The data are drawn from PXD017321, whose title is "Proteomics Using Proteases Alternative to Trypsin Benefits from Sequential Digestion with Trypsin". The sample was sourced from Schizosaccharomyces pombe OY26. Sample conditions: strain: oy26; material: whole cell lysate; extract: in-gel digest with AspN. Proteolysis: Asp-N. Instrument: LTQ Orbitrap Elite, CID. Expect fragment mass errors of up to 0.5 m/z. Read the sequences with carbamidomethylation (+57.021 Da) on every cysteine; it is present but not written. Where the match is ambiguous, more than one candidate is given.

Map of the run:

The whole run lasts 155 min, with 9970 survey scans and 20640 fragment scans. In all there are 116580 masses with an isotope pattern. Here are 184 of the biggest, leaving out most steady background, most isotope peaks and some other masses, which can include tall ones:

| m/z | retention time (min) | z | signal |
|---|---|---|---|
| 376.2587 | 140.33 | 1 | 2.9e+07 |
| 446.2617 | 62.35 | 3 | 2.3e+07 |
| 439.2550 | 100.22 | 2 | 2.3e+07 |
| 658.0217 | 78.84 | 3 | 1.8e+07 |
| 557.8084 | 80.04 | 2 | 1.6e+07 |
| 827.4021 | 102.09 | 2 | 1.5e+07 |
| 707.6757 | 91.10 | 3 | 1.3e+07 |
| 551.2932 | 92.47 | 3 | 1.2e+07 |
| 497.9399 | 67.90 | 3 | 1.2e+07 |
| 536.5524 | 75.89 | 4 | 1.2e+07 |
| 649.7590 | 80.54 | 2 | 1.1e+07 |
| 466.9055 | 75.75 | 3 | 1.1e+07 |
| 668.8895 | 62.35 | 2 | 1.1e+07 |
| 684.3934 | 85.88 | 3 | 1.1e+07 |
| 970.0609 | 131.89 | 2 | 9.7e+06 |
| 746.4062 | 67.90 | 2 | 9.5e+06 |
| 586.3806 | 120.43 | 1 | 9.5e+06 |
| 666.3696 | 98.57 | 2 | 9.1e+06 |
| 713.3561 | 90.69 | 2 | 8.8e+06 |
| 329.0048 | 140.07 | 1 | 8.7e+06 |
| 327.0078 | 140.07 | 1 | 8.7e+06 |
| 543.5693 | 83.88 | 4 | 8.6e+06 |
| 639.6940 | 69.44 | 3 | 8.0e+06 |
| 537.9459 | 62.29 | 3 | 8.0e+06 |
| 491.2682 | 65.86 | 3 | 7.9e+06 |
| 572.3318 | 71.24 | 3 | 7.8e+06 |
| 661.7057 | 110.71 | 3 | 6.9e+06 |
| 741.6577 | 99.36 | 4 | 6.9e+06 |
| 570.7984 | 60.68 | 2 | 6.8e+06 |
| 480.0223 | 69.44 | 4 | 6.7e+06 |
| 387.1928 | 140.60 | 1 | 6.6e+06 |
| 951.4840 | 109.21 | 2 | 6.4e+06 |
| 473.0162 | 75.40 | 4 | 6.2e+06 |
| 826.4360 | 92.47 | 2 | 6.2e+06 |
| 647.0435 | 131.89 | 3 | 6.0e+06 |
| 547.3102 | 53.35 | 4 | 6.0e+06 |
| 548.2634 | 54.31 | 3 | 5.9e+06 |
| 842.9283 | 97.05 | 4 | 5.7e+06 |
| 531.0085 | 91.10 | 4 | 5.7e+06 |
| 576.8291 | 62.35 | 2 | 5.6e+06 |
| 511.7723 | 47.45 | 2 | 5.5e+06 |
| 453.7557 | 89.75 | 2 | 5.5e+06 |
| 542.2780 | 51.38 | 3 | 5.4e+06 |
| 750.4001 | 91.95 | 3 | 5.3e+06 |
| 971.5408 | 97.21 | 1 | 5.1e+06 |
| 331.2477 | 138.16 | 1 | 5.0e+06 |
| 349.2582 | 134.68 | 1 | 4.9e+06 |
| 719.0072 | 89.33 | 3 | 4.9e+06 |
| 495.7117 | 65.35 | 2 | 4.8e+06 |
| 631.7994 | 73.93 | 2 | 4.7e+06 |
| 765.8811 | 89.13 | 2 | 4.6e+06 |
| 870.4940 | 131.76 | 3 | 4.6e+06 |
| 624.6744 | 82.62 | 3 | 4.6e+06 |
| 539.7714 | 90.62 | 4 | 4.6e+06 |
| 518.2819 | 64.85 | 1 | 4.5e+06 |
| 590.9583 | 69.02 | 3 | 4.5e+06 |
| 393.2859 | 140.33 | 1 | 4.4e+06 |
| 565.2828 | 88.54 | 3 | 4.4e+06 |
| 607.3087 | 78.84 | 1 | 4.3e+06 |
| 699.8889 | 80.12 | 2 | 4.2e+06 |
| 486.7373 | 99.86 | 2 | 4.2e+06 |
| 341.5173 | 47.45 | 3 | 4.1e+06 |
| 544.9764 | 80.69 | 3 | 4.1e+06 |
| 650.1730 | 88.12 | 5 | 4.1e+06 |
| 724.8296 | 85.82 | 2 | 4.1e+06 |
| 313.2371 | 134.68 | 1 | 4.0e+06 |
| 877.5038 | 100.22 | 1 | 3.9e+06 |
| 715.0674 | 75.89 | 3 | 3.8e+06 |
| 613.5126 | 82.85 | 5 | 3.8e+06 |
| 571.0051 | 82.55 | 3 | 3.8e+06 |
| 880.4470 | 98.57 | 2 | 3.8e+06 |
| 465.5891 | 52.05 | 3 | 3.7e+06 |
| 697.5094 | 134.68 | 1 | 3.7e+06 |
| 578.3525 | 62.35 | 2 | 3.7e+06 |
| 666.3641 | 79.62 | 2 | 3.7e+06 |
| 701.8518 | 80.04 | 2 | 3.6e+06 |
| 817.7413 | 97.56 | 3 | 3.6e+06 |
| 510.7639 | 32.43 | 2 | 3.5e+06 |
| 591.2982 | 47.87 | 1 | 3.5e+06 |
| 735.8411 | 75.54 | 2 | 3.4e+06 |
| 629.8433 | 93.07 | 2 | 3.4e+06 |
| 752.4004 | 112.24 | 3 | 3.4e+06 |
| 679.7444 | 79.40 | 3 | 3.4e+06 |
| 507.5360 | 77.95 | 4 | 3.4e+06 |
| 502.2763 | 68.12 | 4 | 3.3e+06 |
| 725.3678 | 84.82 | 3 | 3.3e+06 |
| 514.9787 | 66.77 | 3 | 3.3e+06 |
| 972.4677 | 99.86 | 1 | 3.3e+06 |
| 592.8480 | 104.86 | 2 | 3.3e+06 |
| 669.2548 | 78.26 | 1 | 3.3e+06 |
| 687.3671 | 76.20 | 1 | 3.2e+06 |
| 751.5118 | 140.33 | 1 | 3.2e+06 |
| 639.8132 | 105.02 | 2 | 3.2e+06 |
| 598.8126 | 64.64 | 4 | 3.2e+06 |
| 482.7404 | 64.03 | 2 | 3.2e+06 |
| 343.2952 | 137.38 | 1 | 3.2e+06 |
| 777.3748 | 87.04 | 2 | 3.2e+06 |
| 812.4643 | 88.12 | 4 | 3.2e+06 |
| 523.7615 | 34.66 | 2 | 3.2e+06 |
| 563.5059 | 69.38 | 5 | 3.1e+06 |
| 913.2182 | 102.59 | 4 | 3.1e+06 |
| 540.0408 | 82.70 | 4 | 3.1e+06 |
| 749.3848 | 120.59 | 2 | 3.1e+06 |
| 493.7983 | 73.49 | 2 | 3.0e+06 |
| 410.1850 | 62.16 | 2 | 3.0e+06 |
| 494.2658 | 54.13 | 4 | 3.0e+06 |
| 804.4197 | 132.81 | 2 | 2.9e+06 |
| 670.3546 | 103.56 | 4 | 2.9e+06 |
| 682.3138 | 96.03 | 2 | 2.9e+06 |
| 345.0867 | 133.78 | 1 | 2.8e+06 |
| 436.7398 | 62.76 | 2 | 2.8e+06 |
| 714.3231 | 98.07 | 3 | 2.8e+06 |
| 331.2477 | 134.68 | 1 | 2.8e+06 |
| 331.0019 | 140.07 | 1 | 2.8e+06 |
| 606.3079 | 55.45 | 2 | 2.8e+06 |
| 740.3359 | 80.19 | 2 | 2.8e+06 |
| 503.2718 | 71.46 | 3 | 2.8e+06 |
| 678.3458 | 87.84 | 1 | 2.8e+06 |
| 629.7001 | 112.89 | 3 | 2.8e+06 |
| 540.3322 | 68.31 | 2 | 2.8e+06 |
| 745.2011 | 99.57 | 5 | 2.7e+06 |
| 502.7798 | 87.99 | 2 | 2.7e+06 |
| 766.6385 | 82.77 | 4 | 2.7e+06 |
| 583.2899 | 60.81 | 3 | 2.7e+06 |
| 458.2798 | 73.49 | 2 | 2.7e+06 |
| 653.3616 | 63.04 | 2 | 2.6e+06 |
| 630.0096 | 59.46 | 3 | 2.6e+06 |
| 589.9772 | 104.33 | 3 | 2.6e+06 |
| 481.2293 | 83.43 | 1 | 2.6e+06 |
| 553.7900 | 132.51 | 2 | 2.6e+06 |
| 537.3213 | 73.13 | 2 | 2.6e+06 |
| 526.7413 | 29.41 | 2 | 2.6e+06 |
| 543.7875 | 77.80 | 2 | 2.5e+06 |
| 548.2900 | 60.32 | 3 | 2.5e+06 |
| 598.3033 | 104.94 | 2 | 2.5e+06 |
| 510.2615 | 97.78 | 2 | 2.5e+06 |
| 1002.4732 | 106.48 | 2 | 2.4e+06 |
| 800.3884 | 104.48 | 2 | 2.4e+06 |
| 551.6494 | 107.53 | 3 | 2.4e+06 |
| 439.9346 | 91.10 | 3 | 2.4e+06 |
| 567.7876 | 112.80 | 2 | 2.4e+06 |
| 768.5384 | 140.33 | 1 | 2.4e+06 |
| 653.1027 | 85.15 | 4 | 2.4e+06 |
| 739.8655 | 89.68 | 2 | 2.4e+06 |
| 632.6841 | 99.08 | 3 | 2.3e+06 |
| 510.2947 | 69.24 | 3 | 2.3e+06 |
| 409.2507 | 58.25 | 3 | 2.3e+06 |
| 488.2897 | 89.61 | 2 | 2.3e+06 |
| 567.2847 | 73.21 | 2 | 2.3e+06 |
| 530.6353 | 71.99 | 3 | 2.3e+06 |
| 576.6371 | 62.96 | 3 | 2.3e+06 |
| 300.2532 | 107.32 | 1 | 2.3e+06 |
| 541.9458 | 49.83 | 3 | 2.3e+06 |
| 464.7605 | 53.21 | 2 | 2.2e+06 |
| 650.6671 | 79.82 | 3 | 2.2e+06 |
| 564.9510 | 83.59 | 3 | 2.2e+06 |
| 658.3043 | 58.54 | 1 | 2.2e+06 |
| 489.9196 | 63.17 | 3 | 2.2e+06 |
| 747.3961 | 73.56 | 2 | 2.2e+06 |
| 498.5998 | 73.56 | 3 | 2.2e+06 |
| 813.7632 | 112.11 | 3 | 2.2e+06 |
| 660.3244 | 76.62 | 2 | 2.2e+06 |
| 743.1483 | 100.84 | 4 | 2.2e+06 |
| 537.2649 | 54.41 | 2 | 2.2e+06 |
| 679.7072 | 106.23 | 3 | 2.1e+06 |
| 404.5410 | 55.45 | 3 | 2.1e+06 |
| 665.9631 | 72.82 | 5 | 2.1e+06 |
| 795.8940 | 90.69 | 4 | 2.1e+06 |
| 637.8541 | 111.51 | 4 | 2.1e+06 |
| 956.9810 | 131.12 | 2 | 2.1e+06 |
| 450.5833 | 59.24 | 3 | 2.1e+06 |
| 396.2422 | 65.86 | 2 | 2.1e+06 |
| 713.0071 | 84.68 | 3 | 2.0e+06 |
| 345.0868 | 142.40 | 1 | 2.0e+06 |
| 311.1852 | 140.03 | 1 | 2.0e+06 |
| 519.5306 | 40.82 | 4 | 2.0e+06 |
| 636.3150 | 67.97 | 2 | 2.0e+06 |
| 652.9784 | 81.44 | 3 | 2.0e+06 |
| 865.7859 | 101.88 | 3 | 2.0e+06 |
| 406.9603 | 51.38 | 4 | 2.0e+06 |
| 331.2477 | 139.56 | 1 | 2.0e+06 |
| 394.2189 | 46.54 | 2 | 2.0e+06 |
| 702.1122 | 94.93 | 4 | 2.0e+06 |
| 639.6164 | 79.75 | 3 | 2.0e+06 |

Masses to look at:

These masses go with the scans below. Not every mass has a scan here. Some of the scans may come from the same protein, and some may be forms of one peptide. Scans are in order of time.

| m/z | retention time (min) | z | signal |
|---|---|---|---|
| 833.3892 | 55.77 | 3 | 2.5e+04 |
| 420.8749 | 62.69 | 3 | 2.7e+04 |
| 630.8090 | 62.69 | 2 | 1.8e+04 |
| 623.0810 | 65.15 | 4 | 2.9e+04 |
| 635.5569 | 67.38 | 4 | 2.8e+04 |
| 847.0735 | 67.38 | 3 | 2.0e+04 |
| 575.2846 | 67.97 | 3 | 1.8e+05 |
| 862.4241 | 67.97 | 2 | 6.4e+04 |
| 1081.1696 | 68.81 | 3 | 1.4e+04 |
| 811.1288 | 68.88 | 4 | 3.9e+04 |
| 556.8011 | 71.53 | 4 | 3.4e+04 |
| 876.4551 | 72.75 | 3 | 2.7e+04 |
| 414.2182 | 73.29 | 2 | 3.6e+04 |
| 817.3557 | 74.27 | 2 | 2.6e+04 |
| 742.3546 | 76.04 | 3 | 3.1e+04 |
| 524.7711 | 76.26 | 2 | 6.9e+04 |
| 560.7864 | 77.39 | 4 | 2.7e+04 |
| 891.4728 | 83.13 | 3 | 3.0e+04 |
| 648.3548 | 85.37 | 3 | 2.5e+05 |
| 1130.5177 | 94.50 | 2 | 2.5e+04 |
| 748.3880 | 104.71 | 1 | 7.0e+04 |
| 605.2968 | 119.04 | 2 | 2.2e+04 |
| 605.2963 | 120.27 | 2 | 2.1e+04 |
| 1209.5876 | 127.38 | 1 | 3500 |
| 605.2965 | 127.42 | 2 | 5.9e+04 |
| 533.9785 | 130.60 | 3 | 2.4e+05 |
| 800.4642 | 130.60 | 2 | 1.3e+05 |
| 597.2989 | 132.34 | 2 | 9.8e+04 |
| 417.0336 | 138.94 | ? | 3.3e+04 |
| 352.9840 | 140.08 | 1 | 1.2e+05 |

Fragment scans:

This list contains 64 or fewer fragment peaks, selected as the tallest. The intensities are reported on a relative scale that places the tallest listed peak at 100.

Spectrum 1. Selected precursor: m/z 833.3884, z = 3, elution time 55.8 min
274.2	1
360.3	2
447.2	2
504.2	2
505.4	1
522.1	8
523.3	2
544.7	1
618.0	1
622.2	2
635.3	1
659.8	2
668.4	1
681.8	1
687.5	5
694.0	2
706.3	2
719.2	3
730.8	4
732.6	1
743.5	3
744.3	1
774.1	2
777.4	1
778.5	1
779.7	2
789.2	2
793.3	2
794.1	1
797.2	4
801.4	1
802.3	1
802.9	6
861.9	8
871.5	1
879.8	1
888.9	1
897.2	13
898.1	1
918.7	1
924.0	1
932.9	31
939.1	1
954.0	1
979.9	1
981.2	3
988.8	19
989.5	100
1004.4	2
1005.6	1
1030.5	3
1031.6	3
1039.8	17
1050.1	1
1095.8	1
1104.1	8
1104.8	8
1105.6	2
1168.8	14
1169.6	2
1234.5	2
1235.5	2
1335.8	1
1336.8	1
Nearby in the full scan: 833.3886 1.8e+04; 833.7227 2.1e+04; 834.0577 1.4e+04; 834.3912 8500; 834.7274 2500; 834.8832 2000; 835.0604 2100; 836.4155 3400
Assignment: AFNESQKQATETKEEAAITEESG 0.99
From: Nascent polypeptide-associated complex subunit alpha (egd2, P87147)
Peaks accounted for: 504.2 is y5-H2O | 522.1 is y5 | 523.3 is y5 13C | 706.3 is y7 | 797.2 is b14(2+) | 897.2 is b16(2+) | 932.9 is b17(2+) | 988.8 is b18(2+) | 1004.4 is b9 | 1005.6 is b9 13C | 1030.5 is b19-H2O(2+) | 1039.8 is b19(2+) | 1104.1 is b20(2+) | 1168.8 is b21(2+) | 1234.5 is b11

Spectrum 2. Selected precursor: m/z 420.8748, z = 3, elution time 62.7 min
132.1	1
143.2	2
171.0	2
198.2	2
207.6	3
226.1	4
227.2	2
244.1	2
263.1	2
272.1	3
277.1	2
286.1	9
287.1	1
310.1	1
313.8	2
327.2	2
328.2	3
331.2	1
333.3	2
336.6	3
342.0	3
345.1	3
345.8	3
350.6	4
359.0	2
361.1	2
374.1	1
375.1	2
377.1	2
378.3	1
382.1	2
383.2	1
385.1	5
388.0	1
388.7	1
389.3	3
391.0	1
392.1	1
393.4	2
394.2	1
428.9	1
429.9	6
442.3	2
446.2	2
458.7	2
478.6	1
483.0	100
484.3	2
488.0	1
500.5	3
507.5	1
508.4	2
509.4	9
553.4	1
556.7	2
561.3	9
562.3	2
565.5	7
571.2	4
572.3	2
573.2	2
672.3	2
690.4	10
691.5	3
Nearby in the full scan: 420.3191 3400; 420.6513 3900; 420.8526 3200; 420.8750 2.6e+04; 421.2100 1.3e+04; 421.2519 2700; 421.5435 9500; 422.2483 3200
Assignment: DKTPEEDKWL 0.99
From: Cytochrome b-c1 complex subunit 10 (qcr10, Q9P7E0)
Peaks accounted for: 226.1 is b2-H2O | 244.1 is b2 | 286.1 is b5(2+) | 328.2 is b3-NH3 | 345.1 is b3 | 345.8 is y5(2+) | 442.3 is b4 | 446.2 is y3 | 458.7 is y7(2+) | 509.4 is y8(2+) | 561.3 is y4 | 562.3 is y4 13C | 571.2 is b5 | 572.3 is b5 13C | 573.2 is y9(2+) | 690.4 is y5 | 691.5 is y5 13C

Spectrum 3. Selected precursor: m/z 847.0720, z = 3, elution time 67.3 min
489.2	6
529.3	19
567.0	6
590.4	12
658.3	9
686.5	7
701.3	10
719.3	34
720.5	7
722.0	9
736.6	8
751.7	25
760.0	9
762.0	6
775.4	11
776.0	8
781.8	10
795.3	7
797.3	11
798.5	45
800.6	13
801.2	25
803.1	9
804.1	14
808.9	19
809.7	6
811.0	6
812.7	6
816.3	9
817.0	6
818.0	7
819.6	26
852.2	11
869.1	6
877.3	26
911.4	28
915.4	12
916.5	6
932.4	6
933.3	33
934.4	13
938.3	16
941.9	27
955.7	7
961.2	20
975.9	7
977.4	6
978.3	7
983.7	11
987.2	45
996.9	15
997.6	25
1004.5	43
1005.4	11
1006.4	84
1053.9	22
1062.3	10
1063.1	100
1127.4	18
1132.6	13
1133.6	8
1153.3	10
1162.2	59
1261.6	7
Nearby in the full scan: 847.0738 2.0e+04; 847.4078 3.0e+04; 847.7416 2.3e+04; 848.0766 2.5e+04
Assignment: DTAKIEESFEQEKAVDETGVDAK 0.99
From: Nascent polypeptide-associated complex subunit alpha (egd2, P87147)
Peaks accounted for: 489.2 is y5 | 529.3 is b5 | 567.0 is y11(2+) | 590.4 is y6 | 658.3 is b6 | 686.5 is y13-H2O(2+) | 701.3 is y7-H2O | 719.3 is y7 | 720.5 is y7 13C | 760.0 is y14(2+) | 798.5 is b22(3+) | 804.1 is b14(2+) | 808.9 is y22(3+) | 816.3 is y8-H2O | 911.4 is b16(2+) | 915.4 is y9-H2O | 932.4 is y17-H2O(2+) | 933.3 is y9 | 934.4 is y9 13C | 975.9 is b17(2+) | 1004.5 is y10 | 1005.4 is y10 13C | 1006.4 is y18(2+) | 1132.6 is y11 | 1133.6 is y11 13C | 1162.2 is y21(2+) | 1261.6 is y12

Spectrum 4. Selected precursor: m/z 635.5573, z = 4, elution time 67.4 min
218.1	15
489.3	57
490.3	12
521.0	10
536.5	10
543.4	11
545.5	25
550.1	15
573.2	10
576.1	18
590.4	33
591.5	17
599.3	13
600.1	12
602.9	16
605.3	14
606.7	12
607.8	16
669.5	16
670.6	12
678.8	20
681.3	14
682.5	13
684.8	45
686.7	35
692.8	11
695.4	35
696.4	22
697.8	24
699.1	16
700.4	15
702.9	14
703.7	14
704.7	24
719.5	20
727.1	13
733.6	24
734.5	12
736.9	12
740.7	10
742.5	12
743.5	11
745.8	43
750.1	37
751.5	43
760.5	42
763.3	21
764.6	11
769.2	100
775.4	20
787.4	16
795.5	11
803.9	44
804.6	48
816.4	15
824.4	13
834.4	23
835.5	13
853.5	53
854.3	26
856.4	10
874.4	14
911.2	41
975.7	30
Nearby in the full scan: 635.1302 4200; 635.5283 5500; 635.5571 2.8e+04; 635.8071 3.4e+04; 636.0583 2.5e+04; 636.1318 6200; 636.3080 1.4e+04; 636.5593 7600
The same neutral mass as scan 3, at another charge and at about the same time. The peaks in common include scan 3's b14(2+), b16(2+), b17(2+), y5, y6 and y7.
Assignment: DTAKIEESFEQEKAVDETGVDAK 0.99
From: Nascent polypeptide-associated complex subunit alpha (egd2, P87147)
Peaks accounted for: 218.1 is y2 | 489.3 is y5 | 490.3 is y5 13C | 590.4 is y6 | 695.4 is y13(2+) | 704.7 is b12(2+) | 719.5 is y7 | 787.4 is b7 | 803.9 is b14(2+) | 816.4 is y8-H2O | 834.4 is y8 | 835.5 is y8 13C | 853.5 is b15(2+) | 856.4 is b8-H2O | 874.4 is b8 | 911.2 is b16(2+) | 975.7 is b17(2+)

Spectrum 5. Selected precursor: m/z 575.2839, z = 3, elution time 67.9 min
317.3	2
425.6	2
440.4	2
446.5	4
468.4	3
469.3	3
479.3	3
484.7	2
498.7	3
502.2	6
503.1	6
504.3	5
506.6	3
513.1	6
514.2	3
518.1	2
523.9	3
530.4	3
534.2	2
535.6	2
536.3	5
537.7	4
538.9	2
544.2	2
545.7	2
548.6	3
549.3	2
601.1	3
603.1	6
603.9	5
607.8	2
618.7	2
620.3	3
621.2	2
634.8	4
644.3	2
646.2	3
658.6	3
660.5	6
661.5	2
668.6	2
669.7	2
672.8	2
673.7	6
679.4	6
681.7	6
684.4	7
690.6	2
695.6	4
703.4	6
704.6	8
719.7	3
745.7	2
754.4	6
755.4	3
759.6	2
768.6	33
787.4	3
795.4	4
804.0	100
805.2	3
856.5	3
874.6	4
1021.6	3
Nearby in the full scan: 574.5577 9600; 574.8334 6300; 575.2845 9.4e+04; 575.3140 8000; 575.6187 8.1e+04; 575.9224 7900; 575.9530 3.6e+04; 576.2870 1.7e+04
Relative to scan 3, this peptide measures about 815.36 Da lighter. Recurring here: scan 3's b6 and b14(2+). Moved by the same mass: that scan's y11 to 317.3 (y3 here), y12 to 446.5 (y4 here).
Assignment: DTAKIEESFEQEKAV 0.99
From: Nascent polypeptide-associated complex subunit alpha (egd2, P87147)
Peaks accounted for: 317.3 is y3 | 446.5 is y4 | 658.6 is b6 | 768.6 is b13(2+) | 804.0 is b14(2+) | 874.6 is b8 | 1021.6 is b9

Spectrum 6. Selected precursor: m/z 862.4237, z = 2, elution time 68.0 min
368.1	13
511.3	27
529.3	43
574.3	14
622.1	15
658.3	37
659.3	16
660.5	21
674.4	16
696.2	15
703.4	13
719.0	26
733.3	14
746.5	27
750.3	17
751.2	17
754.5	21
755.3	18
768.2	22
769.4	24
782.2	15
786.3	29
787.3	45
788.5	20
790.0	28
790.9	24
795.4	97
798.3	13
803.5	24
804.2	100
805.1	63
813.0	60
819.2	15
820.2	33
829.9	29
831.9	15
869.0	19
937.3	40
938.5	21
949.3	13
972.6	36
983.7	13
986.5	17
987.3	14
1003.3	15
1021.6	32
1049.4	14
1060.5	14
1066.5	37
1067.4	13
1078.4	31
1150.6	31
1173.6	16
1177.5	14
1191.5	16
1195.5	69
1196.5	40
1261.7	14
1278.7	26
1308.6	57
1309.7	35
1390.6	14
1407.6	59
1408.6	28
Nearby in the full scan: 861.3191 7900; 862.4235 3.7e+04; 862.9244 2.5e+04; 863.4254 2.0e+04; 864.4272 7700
Against scan 3, the neutral mass is about 815.36 Da lighter. The peaks in common include that scan's b5 and b6. Moved by the same mass, divided by the ion's charge: scan 3's y21(2+) to 754.5 (y13(2+) here).
Assignment: DTAKIEESFEQEKAV 0.99
From: Nascent polypeptide-associated complex subunit alpha (egd2, P87147)
Peaks accounted for: 511.3 is b5-H2O | 529.3 is b5 | 574.3 is y5 | 658.3 is b6 | 659.3 is b6 13C | 703.4 is y6 | 719.0 is y12(2+) | 754.5 is y13(2+) | 769.4 is b7-H2O | 787.3 is b7 | 788.5 is b7 13C | 937.3 is y8 | 938.5 is y8 13C | 1021.6 is b9 | 1049.4 is y9-NH3 | 1066.5 is y9 | 1067.4 is y9 13C | 1150.6 is b10 | 1177.5 is y10-H2O | 1195.5 is y10 | 1196.5 is y10 13C | 1278.7 is b11 | 1308.6 is y11 | 1309.7 is y11 13C | 1390.6 is b12-NH3 | 1407.6 is b12 | 1408.6 is b12 13C

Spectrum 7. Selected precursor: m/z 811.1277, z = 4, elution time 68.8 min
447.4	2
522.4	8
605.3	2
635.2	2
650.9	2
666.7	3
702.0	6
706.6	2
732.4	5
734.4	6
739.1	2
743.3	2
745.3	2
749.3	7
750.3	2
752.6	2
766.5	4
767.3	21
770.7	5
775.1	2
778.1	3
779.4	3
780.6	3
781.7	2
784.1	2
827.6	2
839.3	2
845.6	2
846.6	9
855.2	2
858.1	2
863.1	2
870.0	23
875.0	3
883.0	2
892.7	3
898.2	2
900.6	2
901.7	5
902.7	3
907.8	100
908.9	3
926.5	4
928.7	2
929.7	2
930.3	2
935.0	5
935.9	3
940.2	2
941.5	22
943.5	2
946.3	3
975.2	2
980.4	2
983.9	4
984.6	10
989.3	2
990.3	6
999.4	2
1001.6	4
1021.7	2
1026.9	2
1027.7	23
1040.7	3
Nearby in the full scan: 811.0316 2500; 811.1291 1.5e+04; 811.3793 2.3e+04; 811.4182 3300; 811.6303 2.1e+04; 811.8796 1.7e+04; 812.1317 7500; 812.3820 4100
Assignment: DMAAQARAFNESQKQATETKEEAAITEESG 0.90
From: Nascent polypeptide-associated complex subunit alpha (egd2, P87147)
Peaks accounted for: 635.2 is y6 | 870.0 is b24(3+) | 907.8 is b25(3+) | 941.5 is b26(3+) | 984.6 is b27(3+)

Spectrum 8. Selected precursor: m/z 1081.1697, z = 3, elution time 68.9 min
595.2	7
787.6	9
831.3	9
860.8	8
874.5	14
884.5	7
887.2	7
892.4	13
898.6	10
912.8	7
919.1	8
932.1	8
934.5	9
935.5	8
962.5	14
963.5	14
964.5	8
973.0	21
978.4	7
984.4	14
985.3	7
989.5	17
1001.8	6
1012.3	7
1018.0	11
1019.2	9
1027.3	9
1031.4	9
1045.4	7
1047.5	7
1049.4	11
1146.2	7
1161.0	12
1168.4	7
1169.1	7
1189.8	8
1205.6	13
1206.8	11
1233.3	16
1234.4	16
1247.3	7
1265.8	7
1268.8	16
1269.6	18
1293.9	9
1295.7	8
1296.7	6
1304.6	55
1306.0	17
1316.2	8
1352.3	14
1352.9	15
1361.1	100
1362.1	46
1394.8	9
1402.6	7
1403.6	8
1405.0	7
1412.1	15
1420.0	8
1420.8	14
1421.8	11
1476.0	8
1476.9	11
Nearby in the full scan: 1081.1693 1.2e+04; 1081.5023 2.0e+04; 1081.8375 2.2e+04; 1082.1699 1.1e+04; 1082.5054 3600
Against scan 1, the neutral mass is about 743.34 Da heavier. Moved by the same mass, divided by the ion's charge: that scan's b16(2+) to 1268.8 (b23(2+) here), b17(2+) to 1304.6 (b24(2+) here), b20(2+) to 1476.0 (b27(2+) here).
Assignment: DMAAQARAFNESQKQATETKEEAAITEESG 0.90
From: Nascent polypeptide-associated complex subunit alpha (egd2, P87147)
Peaks accounted for: 874.5 is b16(2+) | 962.5 is b9 | 984.4 is b27(3+) | 989.5 is b18(2+) | 1205.6 is b11 | 1233.3 is b22(2+) | 1268.8 is b23(2+) | 1304.6 is b24(2+) | 1361.1 is b25(2+) | 1403.6 is b13-NH3 | 1420.8 is b13 | 1421.8 is b13 13C | 1476.0 is b27(2+)

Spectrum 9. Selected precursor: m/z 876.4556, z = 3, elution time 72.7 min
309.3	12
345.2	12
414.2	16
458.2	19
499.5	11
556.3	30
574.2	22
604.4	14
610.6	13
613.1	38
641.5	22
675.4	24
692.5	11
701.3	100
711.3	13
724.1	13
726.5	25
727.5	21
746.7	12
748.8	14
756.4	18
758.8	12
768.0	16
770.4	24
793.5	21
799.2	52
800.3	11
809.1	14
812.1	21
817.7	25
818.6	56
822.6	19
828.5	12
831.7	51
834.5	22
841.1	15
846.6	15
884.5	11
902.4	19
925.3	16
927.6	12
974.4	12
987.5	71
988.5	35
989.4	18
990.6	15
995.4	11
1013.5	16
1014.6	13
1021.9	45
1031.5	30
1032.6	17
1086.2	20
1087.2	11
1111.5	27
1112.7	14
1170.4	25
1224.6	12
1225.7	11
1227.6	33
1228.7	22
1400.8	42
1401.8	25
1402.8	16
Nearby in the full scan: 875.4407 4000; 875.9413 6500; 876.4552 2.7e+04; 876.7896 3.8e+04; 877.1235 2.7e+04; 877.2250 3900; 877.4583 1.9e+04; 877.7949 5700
Assignment: (ac)-SSQLKSTWAPVPSTKPSQPCKIGT 0.90
From: Uncharacterized WD repeat-containing protein C9G1.05 (SPAC9G1.05, O14301)
Peaks accounted for: 345.2 is b3 | 458.2 is b4 | 675.4 is y6 | 701.3 is y13(2+) | 756.4 is b7-H2O | 799.2 is y15(2+) | 834.5 is y16(2+) | 927.6 is y17(2+) | 987.5 is y9 | 988.5 is y9 13C | 1013.5 is b9-H2O | 1014.6 is b9-H2O 13C | 1021.9 is y19(2+) | 1031.5 is b9 | 1032.6 is b9 13C | 1111.5 is b10-NH3 | 1112.7 is b10-NH3 13C | 1227.6 is b11 | 1228.7 is b11 13C | 1400.8 is y13 | 1401.8 is y13 13C

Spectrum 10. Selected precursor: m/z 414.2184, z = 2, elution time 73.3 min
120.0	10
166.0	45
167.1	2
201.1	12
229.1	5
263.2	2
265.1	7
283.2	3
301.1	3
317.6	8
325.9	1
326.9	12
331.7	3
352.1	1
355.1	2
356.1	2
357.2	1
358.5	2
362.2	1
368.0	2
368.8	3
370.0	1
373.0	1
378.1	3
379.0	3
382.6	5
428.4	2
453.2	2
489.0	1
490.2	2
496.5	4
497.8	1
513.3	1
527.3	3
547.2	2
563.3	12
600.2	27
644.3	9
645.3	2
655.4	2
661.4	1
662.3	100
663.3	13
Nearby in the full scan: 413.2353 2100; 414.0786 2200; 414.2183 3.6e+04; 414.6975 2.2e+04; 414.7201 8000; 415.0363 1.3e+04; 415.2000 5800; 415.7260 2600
Assignment: DGKVYVF 0.99
From: Uncharacterized WD repeat-containing protein C9G1.05 (SPAC9G1.05, O14301)
Peaks accounted for: 120.0 is imm(F) | 166.0 is y1 | 201.1 is b4(2+) | 265.1 is y2 | 283.2 is b3-H2O | 301.1 is b3 | 527.3 is y4 | 563.3 is b5 | 644.3 is b6-H2O | 662.3 is b6 | 663.3 is b6 13C

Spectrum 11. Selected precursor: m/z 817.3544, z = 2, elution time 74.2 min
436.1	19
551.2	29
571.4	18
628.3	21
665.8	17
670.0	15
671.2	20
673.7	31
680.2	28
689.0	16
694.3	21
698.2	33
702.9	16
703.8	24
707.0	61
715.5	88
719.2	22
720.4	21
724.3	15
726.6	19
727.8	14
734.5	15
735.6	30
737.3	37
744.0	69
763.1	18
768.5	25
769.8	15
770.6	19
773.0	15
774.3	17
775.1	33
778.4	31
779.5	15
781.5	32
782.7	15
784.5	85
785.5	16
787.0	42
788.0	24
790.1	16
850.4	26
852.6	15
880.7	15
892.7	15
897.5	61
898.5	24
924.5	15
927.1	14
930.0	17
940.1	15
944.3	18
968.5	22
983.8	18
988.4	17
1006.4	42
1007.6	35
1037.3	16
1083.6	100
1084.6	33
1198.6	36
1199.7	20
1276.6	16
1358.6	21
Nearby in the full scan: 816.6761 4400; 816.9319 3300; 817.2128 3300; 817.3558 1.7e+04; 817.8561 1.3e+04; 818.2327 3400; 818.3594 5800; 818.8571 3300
Assignment: DNQGNVRIWDCAGE 0.99
From: Uncharacterized WD repeat-containing protein C9G1.05 (SPAC9G1.05, O14301)
Peaks accounted for: 436.1 is y4 | 551.2 is y5 | 628.3 is b6 | 702.9 is y12(2+) | 715.5 is b12(2+) | 737.3 is y6 | 744.0 is b13(2+) | 784.5 is b7 | 785.5 is b7 13C | 850.4 is y7 | 897.5 is b8 | 898.5 is b8 13C | 988.4 is y8-H2O | 1006.4 is y8 | 1083.6 is b9 | 1084.6 is b9 13C | 1198.6 is b10 | 1199.7 is b10 13C | 1276.6 is y11 | 1358.6 is b11

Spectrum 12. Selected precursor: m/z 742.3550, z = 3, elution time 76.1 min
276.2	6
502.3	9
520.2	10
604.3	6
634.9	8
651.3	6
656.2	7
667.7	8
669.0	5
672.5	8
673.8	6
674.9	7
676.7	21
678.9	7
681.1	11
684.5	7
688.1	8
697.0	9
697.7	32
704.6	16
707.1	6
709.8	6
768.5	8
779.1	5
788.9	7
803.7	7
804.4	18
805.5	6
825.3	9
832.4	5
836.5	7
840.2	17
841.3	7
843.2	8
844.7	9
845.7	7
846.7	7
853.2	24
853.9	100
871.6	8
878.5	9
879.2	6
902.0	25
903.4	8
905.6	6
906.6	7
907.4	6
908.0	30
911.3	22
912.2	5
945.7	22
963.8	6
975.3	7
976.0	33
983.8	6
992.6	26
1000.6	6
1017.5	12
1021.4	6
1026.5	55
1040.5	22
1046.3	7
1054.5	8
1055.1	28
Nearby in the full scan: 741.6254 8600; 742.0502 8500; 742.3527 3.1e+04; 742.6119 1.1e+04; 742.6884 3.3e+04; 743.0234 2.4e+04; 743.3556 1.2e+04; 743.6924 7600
Compared with scan 4, the neutral mass is about 314.16 Da lighter. Recurring here: that scan's b12(2+), b15(2+) and b16(2+). Shifted by that mass: that scan's y6 to 276.2 (y3 here), y8 to 520.2 (y5 here).
Assignment: DTAKIEESFEQEKAVDETGV 0.99
From: Nascent polypeptide-associated complex subunit alpha (egd2, P87147)
Peaks accounted for: 276.2 is y3 | 502.3 is y5-H2O or b9-H2O(2+) | 520.2 is y5 | 676.7 is y12(2+) | 704.6 is b12(2+) | 768.5 is b13(2+) | 853.2 is b15(2+) | 902.0 is b16-H2O(2+) | 905.6 is y16(2+) | 911.3 is b16(2+) | 1017.5 is b18-NH3(2+) or b18-H2O(2+) | 1021.4 is b9 | 1026.5 is b18(2+) | 1054.5 is b19(2+)

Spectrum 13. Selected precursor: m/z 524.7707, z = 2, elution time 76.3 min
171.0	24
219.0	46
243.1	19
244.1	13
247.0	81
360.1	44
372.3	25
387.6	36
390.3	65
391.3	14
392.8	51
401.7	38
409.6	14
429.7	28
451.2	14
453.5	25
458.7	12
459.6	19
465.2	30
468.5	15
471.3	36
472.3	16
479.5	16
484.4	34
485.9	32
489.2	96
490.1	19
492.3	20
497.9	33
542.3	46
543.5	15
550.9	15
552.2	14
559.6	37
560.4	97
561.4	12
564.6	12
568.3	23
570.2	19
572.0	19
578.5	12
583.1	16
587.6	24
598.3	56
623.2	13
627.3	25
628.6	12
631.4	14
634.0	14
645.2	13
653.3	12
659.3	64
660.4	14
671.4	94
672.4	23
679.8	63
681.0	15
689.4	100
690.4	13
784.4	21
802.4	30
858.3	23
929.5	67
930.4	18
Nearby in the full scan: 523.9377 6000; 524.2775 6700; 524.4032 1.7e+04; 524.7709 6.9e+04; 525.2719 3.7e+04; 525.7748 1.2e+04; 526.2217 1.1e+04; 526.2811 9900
Assignment: no confident match

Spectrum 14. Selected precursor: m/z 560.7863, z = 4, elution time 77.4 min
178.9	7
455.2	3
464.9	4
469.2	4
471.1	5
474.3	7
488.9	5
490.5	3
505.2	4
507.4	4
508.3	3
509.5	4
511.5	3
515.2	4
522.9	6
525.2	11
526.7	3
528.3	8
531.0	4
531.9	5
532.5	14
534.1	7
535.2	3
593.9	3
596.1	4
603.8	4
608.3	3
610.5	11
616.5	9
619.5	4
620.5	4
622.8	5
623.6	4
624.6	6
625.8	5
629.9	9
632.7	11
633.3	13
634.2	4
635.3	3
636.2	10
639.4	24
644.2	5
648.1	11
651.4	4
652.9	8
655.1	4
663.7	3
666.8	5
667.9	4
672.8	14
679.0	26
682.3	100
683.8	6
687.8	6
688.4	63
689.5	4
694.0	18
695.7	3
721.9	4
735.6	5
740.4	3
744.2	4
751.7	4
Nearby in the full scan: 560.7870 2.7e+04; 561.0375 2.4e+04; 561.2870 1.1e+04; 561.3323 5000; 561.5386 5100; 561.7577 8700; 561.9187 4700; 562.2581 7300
Assignment: unknown

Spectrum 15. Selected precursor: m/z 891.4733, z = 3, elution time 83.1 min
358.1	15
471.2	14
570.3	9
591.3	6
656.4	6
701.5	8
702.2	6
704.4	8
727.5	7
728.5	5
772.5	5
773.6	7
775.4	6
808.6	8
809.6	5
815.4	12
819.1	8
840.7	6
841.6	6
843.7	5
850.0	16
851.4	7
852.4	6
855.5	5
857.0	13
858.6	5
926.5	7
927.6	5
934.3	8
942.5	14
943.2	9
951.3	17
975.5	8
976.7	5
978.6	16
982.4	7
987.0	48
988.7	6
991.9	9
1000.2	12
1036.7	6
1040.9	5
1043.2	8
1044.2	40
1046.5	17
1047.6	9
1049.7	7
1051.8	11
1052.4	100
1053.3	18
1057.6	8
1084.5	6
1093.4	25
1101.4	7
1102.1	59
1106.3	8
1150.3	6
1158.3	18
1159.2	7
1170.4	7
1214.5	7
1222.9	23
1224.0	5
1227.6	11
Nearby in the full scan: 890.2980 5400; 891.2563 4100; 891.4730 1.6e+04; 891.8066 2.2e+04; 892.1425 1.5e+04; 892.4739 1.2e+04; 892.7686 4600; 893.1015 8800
Assignment: DIELVMAQANVSRAKAVTALKENNS 0.99
From: Nascent polypeptide-associated complex subunit alpha (egd2, P87147)
Peaks accounted for: 358.1 is b3 | 471.2 is b4 | 570.3 is b5 | 591.3 is y5 | 704.4 is y6 | 772.5 is b7 | 775.4 is y7 | 851.4 is y16(2+) | 942.5 is y18-NH3(2+) or y18-H2O(2+) | 951.3 is y18(2+) | 975.5 is y9 | 976.7 is y9 13C | 987.0 is y19(2+) | 1046.5 is y10 | 1047.6 is y10 13C | 1052.4 is y20(2+) | 1158.3 is y22(2+) | 1170.4 is b22(2+) | 1222.9 is y23(2+) | 1227.6 is b23(2+) or y12-H2O

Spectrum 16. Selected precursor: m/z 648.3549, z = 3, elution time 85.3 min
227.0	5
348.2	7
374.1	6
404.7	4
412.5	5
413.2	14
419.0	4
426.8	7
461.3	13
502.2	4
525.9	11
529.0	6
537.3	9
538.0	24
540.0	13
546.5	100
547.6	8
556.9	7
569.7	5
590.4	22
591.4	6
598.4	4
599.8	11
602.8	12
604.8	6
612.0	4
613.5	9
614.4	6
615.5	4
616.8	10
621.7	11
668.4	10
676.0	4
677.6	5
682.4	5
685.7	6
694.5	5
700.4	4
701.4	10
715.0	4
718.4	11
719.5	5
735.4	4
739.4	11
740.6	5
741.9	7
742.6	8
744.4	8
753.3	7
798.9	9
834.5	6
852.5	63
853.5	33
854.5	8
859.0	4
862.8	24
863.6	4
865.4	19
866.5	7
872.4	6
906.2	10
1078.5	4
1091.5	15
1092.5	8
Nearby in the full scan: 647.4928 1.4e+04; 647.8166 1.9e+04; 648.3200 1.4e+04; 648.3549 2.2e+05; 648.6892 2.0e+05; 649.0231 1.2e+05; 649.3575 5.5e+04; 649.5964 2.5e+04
Assignment: PETKLVALPEFQELKSN 0.99
From: Uncharacterized protein C26H8.11c (SPBC26H8.11c, O74793)
Peaks accounted for: 227.0 is b2 | 348.2 is y3 | 426.8 is b8(2+) | 461.3 is y4 | 537.3 is y9-H2O(2+) | 540.0 is b10(2+) | 546.5 is y9(2+) | 590.4 is y5 | 591.4 is y5 13C | 602.8 is y10(2+) | 613.5 is b11(2+) | 668.4 is b6 | 677.6 is b12(2+) | 700.4 is y6-H2O | 701.4 is y6-NH3 | 718.4 is y6 | 719.5 is y6 13C | 739.4 is b7 | 741.9 is b13(2+) | 744.4 is y13(2+) | 852.5 is b8 | 853.5 is b8 13C | 859.0 is y15(2+) | 862.8 is b15(2+) | 865.4 is y7 | 866.5 is y7 13C | 906.2 is b16(2+) | 1091.5 is y9 | 1092.5 is y9 13C

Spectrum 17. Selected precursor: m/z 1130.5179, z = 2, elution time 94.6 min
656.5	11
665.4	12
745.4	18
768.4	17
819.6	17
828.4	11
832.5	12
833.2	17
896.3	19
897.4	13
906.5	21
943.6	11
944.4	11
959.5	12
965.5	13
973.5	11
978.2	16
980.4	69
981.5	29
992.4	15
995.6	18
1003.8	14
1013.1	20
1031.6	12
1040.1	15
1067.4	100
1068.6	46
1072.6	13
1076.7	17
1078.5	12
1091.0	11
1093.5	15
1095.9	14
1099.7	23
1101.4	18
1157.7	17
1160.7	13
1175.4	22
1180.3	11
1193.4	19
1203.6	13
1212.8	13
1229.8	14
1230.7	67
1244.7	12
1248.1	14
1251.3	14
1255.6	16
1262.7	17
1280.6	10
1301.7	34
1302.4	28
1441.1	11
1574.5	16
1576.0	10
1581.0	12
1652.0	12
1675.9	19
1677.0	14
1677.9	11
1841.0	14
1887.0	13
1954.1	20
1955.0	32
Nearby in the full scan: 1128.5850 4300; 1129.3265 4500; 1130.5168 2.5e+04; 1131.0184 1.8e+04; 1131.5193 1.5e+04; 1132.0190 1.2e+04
Assignment: DSTAPITCLAYSPDGKYLACG 0.99
From: Uncharacterized WD repeat-containing protein C9G1.05 (SPAC9G1.05, O14301)
Peaks accounted for: 768.4 is y7 | 828.4 is b8-H2O | 943.6 is y17(2+) | 959.5 is b9 | 980.4 is y9 | 981.5 is y9 13C | 1067.4 is y10 | 1193.4 is b11 | 1230.7 is y11 | 1262.7 is b12-H2O | 1280.6 is b12 | 1301.7 is y12 | 1574.5 is y14 | 1675.9 is y15 | 1677.0 is y15 13C | 1841.0 is b17 | 1954.1 is b18

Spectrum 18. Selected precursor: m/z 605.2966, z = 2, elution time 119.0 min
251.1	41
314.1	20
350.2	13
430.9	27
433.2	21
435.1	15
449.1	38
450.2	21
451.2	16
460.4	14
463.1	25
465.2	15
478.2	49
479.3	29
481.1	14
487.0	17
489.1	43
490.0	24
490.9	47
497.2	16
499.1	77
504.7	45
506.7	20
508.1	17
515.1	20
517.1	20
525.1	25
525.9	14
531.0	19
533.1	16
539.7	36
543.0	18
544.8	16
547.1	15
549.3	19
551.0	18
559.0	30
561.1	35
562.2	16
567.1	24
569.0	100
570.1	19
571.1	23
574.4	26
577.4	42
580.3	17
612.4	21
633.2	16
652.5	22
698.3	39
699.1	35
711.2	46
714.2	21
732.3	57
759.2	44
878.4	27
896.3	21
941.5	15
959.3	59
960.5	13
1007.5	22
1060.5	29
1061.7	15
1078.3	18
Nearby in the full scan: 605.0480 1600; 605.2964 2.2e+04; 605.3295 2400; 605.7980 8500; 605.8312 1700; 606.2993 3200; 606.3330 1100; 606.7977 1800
Assignment: DVVNAIM(ox)SLTM 0.99
From: Nascent polypeptide-associated complex subunit alpha (egd2, P87147)
Peaks accounted for: 251.1 is y2 | 314.1 is b3 | 481.1 is b5-H2O | 499.1 is b5 | 612.4 is b6 | 711.2 is y6 | 759.2 is b7 | 896.3 is y8 | 959.3 is b9 | 960.5 is b9 13C | 1060.5 is b10 | 1061.7 is b10 13C

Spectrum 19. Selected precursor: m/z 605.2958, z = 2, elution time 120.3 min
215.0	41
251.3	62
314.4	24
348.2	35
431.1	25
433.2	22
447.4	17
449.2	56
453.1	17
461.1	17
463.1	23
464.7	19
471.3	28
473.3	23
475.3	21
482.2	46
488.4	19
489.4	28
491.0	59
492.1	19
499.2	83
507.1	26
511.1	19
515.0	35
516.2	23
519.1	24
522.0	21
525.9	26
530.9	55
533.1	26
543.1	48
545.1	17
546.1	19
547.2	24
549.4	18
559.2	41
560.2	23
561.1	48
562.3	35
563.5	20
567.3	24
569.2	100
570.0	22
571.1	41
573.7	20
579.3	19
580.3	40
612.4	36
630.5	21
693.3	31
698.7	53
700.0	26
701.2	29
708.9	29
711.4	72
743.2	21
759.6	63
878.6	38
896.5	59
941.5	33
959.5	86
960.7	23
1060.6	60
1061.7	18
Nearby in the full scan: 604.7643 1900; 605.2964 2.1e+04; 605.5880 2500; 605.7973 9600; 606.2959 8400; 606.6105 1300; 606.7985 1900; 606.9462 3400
The same precursor as scan 18. Recurring here: scan 18's b5, b6, b7, b9, b10, y2, y6 and y8.
Assignment: DVVNAIM(ox)SLTM 0.99
From: Nascent polypeptide-associated complex subunit alpha (egd2, P87147)
Peaks accounted for: 215.0 is b2 | 251.3 is y2 | 314.4 is b3 | 433.2 is y4-H2O | 499.2 is b5 | 612.4 is b6 | 711.4 is y6 | 759.6 is b7 | 896.5 is y8 | 941.5 is b9-H2O | 959.5 is b9 | 1060.6 is b10 | 1061.7 is b10 13C

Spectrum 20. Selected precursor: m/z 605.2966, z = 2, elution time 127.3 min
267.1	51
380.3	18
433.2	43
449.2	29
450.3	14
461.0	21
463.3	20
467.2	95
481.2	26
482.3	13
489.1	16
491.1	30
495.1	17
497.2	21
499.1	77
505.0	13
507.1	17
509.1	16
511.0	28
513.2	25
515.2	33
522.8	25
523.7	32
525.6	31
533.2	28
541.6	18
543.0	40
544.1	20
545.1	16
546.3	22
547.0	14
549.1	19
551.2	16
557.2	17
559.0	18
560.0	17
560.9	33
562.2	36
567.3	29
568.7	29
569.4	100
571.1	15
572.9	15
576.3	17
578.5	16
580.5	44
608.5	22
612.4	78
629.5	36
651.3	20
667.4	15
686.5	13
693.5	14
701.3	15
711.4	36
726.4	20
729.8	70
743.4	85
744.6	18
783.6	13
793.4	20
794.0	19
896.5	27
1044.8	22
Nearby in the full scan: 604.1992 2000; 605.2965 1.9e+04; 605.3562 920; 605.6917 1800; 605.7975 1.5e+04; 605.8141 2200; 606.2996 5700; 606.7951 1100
The same precursor as scan 18, but 8 min later. A modification may sit on another residue here, which would move the fragments between the two sites. Recurring here: scan 18's b5, b6, y6 and y8.
Assignment: DVVNAIMSLTM(ox) 0.99
From: Nascent polypeptide-associated complex subunit alpha (egd2, P87147)
Peaks accounted for: 267.1 is y2 | 380.3 is y3 | 449.2 is y4-H2O | 467.2 is y4 | 481.2 is b5-H2O | 499.1 is b5 | 612.4 is b6 | 711.4 is y6 | 726.4 is b7-NH3 | 743.4 is b7 | 896.5 is y8

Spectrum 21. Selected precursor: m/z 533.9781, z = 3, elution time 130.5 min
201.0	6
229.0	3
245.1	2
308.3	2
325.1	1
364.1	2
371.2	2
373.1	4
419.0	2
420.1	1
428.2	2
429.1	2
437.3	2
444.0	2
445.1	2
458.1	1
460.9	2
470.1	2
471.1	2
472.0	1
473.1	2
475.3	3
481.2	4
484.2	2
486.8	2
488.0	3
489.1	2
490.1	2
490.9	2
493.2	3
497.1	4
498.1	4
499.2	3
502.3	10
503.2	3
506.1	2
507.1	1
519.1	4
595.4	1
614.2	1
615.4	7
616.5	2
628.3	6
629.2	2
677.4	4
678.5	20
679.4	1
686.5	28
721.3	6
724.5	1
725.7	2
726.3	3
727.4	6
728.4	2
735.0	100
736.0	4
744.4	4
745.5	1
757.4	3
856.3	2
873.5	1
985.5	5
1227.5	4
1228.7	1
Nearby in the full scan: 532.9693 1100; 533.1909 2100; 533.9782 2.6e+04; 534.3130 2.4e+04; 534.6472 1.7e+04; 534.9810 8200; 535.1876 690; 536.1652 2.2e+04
Assignment: DITKAVVEELEKIL 0.99
From: 3-isopropylmalate dehydrogenase (leu1, P18869)
Peaks accounted for: 201.0 is a2 | 229.0 is b2 | 364.1 is b7(2+) | 373.1 is y3 | 493.2 is b9(2+) | 502.3 is y4 | 503.2 is y4 13C | 615.4 is y5 | 616.5 is y5 13C | 628.3 is b6 | 629.2 is b6 13C | 677.4 is y12-H2O(2+) | 678.5 is b12(2+) | 686.5 is y12(2+) | 735.0 is b13(2+) | 744.4 is y6 | 745.5 is y6 13C | 985.5 is b9 | 1227.5 is b11 | 1228.7 is b11 13C

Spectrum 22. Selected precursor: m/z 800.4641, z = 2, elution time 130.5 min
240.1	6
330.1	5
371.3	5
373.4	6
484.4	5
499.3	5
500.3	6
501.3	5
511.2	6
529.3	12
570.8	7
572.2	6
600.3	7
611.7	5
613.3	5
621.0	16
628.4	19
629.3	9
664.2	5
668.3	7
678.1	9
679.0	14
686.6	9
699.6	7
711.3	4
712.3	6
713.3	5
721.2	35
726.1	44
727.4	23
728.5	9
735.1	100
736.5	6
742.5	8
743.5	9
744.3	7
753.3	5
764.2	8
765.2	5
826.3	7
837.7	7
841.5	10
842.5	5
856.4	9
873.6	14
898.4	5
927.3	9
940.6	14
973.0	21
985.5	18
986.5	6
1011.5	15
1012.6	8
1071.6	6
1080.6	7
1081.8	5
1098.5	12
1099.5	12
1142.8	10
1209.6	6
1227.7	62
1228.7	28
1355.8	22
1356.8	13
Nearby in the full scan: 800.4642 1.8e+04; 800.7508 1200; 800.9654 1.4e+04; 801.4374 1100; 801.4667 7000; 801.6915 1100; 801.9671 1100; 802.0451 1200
The same neutral mass as scan 21, in a different charge state and at about the same time. The peaks in common include scan 21's b6, b9, b11, b13(2+), y3 and y12(2+).
Assignment: DITKAVVEELEKIL 0.99
From: 3-isopropylmalate dehydrogenase (leu1, P18869)
Peaks accounted for: 330.1 is b3 | 373.4 is y3 | 511.2 is b5-H2O | 529.3 is b5 | 600.3 is a6 | 628.4 is b6 | 629.3 is b6 13C | 686.6 is y12(2+) | 726.1 is b13-H2O(2+) | 727.4 is b7 | 728.5 is b7 13C | 735.1 is b13(2+) | 856.4 is b8 | 873.6 is y7 | 985.5 is b9 | 986.5 is b9 13C | 1071.6 is y9 | 1080.6 is b10-H2O | 1081.8 is b10-H2O 13C | 1098.5 is b10 | 1142.8 is y10 | 1209.6 is b11-H2O | 1227.7 is b11 | 1228.7 is b11 13C | 1355.8 is b12 | 1356.8 is b12 13C

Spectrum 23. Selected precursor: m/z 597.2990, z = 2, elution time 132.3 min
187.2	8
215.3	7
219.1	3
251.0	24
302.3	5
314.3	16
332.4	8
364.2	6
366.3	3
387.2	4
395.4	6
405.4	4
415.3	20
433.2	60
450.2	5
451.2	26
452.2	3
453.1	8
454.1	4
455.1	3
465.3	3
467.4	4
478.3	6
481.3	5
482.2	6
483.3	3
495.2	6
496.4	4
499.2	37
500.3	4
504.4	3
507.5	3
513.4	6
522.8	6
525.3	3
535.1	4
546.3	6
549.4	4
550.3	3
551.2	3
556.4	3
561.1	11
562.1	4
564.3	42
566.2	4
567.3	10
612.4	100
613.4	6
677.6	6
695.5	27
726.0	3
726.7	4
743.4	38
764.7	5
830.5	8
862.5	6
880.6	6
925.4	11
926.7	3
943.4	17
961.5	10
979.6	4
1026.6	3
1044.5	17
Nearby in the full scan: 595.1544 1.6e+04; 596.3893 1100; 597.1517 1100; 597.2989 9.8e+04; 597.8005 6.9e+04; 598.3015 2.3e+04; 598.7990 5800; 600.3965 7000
Against scan 19, this peptide measures about 15.99 Da lighter. Shared peaks include that scan's b2, b3, b5, b6 and y2. Moved by the same mass: scan 19's b7 to 743.4, b9 to 943.4, b10 to 1044.5, y6 to 695.5, y8 to 880.6.
Assignment: DVVNAIMSLTM 0.99
From: Nascent polypeptide-associated complex subunit alpha (egd2, P87147)
Peaks accounted for: 187.2 is a2 | 215.3 is b2 | 251.0 is y2 | 314.3 is b3 | 364.2 is y3 | 433.2 is y4-H2O | 451.2 is y4 | 452.2 is y4 13C | 481.3 is b5-H2O | 482.2 is b5-NH3 | 483.3 is b5-NH3 13C | 499.2 is b5 | 500.3 is b5 13C | 612.4 is b6 | 613.4 is b6 13C | 695.5 is y6 | 743.4 is b7 | 830.5 is b8 | 862.5 is y8-H2O | 880.6 is y8 | 925.4 is b9-H2O | 943.4 is b9 | 961.5 is y9-H2O | 979.6 is y9 | 1026.6 is b10-H2O | 1044.5 is b10

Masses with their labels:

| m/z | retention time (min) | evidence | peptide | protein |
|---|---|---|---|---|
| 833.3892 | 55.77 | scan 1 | AFNESQKQATETKEEAAITEESG | egd2 |
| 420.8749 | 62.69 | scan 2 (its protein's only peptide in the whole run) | DKTPEEDKWL | qcr10 (rests on one peptide) |
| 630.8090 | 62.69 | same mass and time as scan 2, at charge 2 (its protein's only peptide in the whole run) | DKTPEEDKWL | qcr10 (rests on one peptide) |
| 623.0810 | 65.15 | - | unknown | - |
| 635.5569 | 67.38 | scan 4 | DTAKIEESFEQEKAVDETGVDAK | egd2 |
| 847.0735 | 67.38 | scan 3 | DTAKIEESFEQEKAVDETGVDAK | egd2 |
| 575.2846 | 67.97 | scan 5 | DTAKIEESFEQEKAV | egd2 |
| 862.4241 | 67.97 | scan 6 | DTAKIEESFEQEKAV | egd2 |
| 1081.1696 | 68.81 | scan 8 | DMAAQARAFNESQKQATETKEEAAITEESG | egd2 |
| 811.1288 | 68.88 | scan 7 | DMAAQARAFNESQKQATETKEEAAITEESG | egd2 |
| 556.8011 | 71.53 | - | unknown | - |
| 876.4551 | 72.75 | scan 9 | (ac)-SSQLKSTWAPVPSTKPSQPCKIGT | SPAC9G1.05 |
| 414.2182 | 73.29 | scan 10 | DGKVYVF | SPAC9G1.05 |
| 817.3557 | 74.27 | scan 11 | DNQGNVRIWDCAGE | SPAC9G1.05 |
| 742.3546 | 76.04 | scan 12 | DTAKIEESFEQEKAVDETGV | egd2 |
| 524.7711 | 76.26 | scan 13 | unknown | - |
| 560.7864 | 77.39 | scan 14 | unknown | - |
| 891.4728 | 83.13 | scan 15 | DIELVMAQANVSRAKAVTALKENNS | egd2 |
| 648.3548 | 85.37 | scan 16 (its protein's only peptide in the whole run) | PETKLVALPEFQELKSN | SPBC26H8.11c (rests on one peptide) |
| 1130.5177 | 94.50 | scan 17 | DSTAPITCLAYSPDGKYLACG | SPAC9G1.05 |
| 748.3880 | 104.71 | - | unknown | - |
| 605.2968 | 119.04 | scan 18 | DVVNAIM(ox)SLTM | egd2 |
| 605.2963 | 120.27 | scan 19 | DVVNAIM(ox)SLTM | egd2 |
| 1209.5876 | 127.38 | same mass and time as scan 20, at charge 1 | DVVNAIMSLTM(ox) | egd2 |
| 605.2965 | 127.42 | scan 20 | DVVNAIMSLTM(ox) | egd2 |
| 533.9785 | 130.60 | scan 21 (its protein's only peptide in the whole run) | DITKAVVEELEKIL | leu1 (rests on one peptide) |
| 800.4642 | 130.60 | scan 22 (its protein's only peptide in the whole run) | DITKAVVEELEKIL | leu1 (rests on one peptide) |
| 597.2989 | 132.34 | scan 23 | DVVNAIMSLTM | egd2 |
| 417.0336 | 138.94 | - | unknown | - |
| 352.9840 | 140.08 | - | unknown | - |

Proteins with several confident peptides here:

- Scans 1, 3, 4, 5, 6, 7, 8, 12, 15, 18, 19, 20 and 23: 7 peptides of Nascent polypeptide-associated complex subunit alpha (egd2, P87147). These scans cover residues 80-109 and 115-173 of its 173 residues.
- Scans 9, 10, 11 and 17: 4 peptides of Uncharacterized WD repeat-containing protein C9G1.05 (SPAC9G1.05, O14301). These scans cover residues 2-25, 77-90, 210-216 and 477-497 of its 595 residues.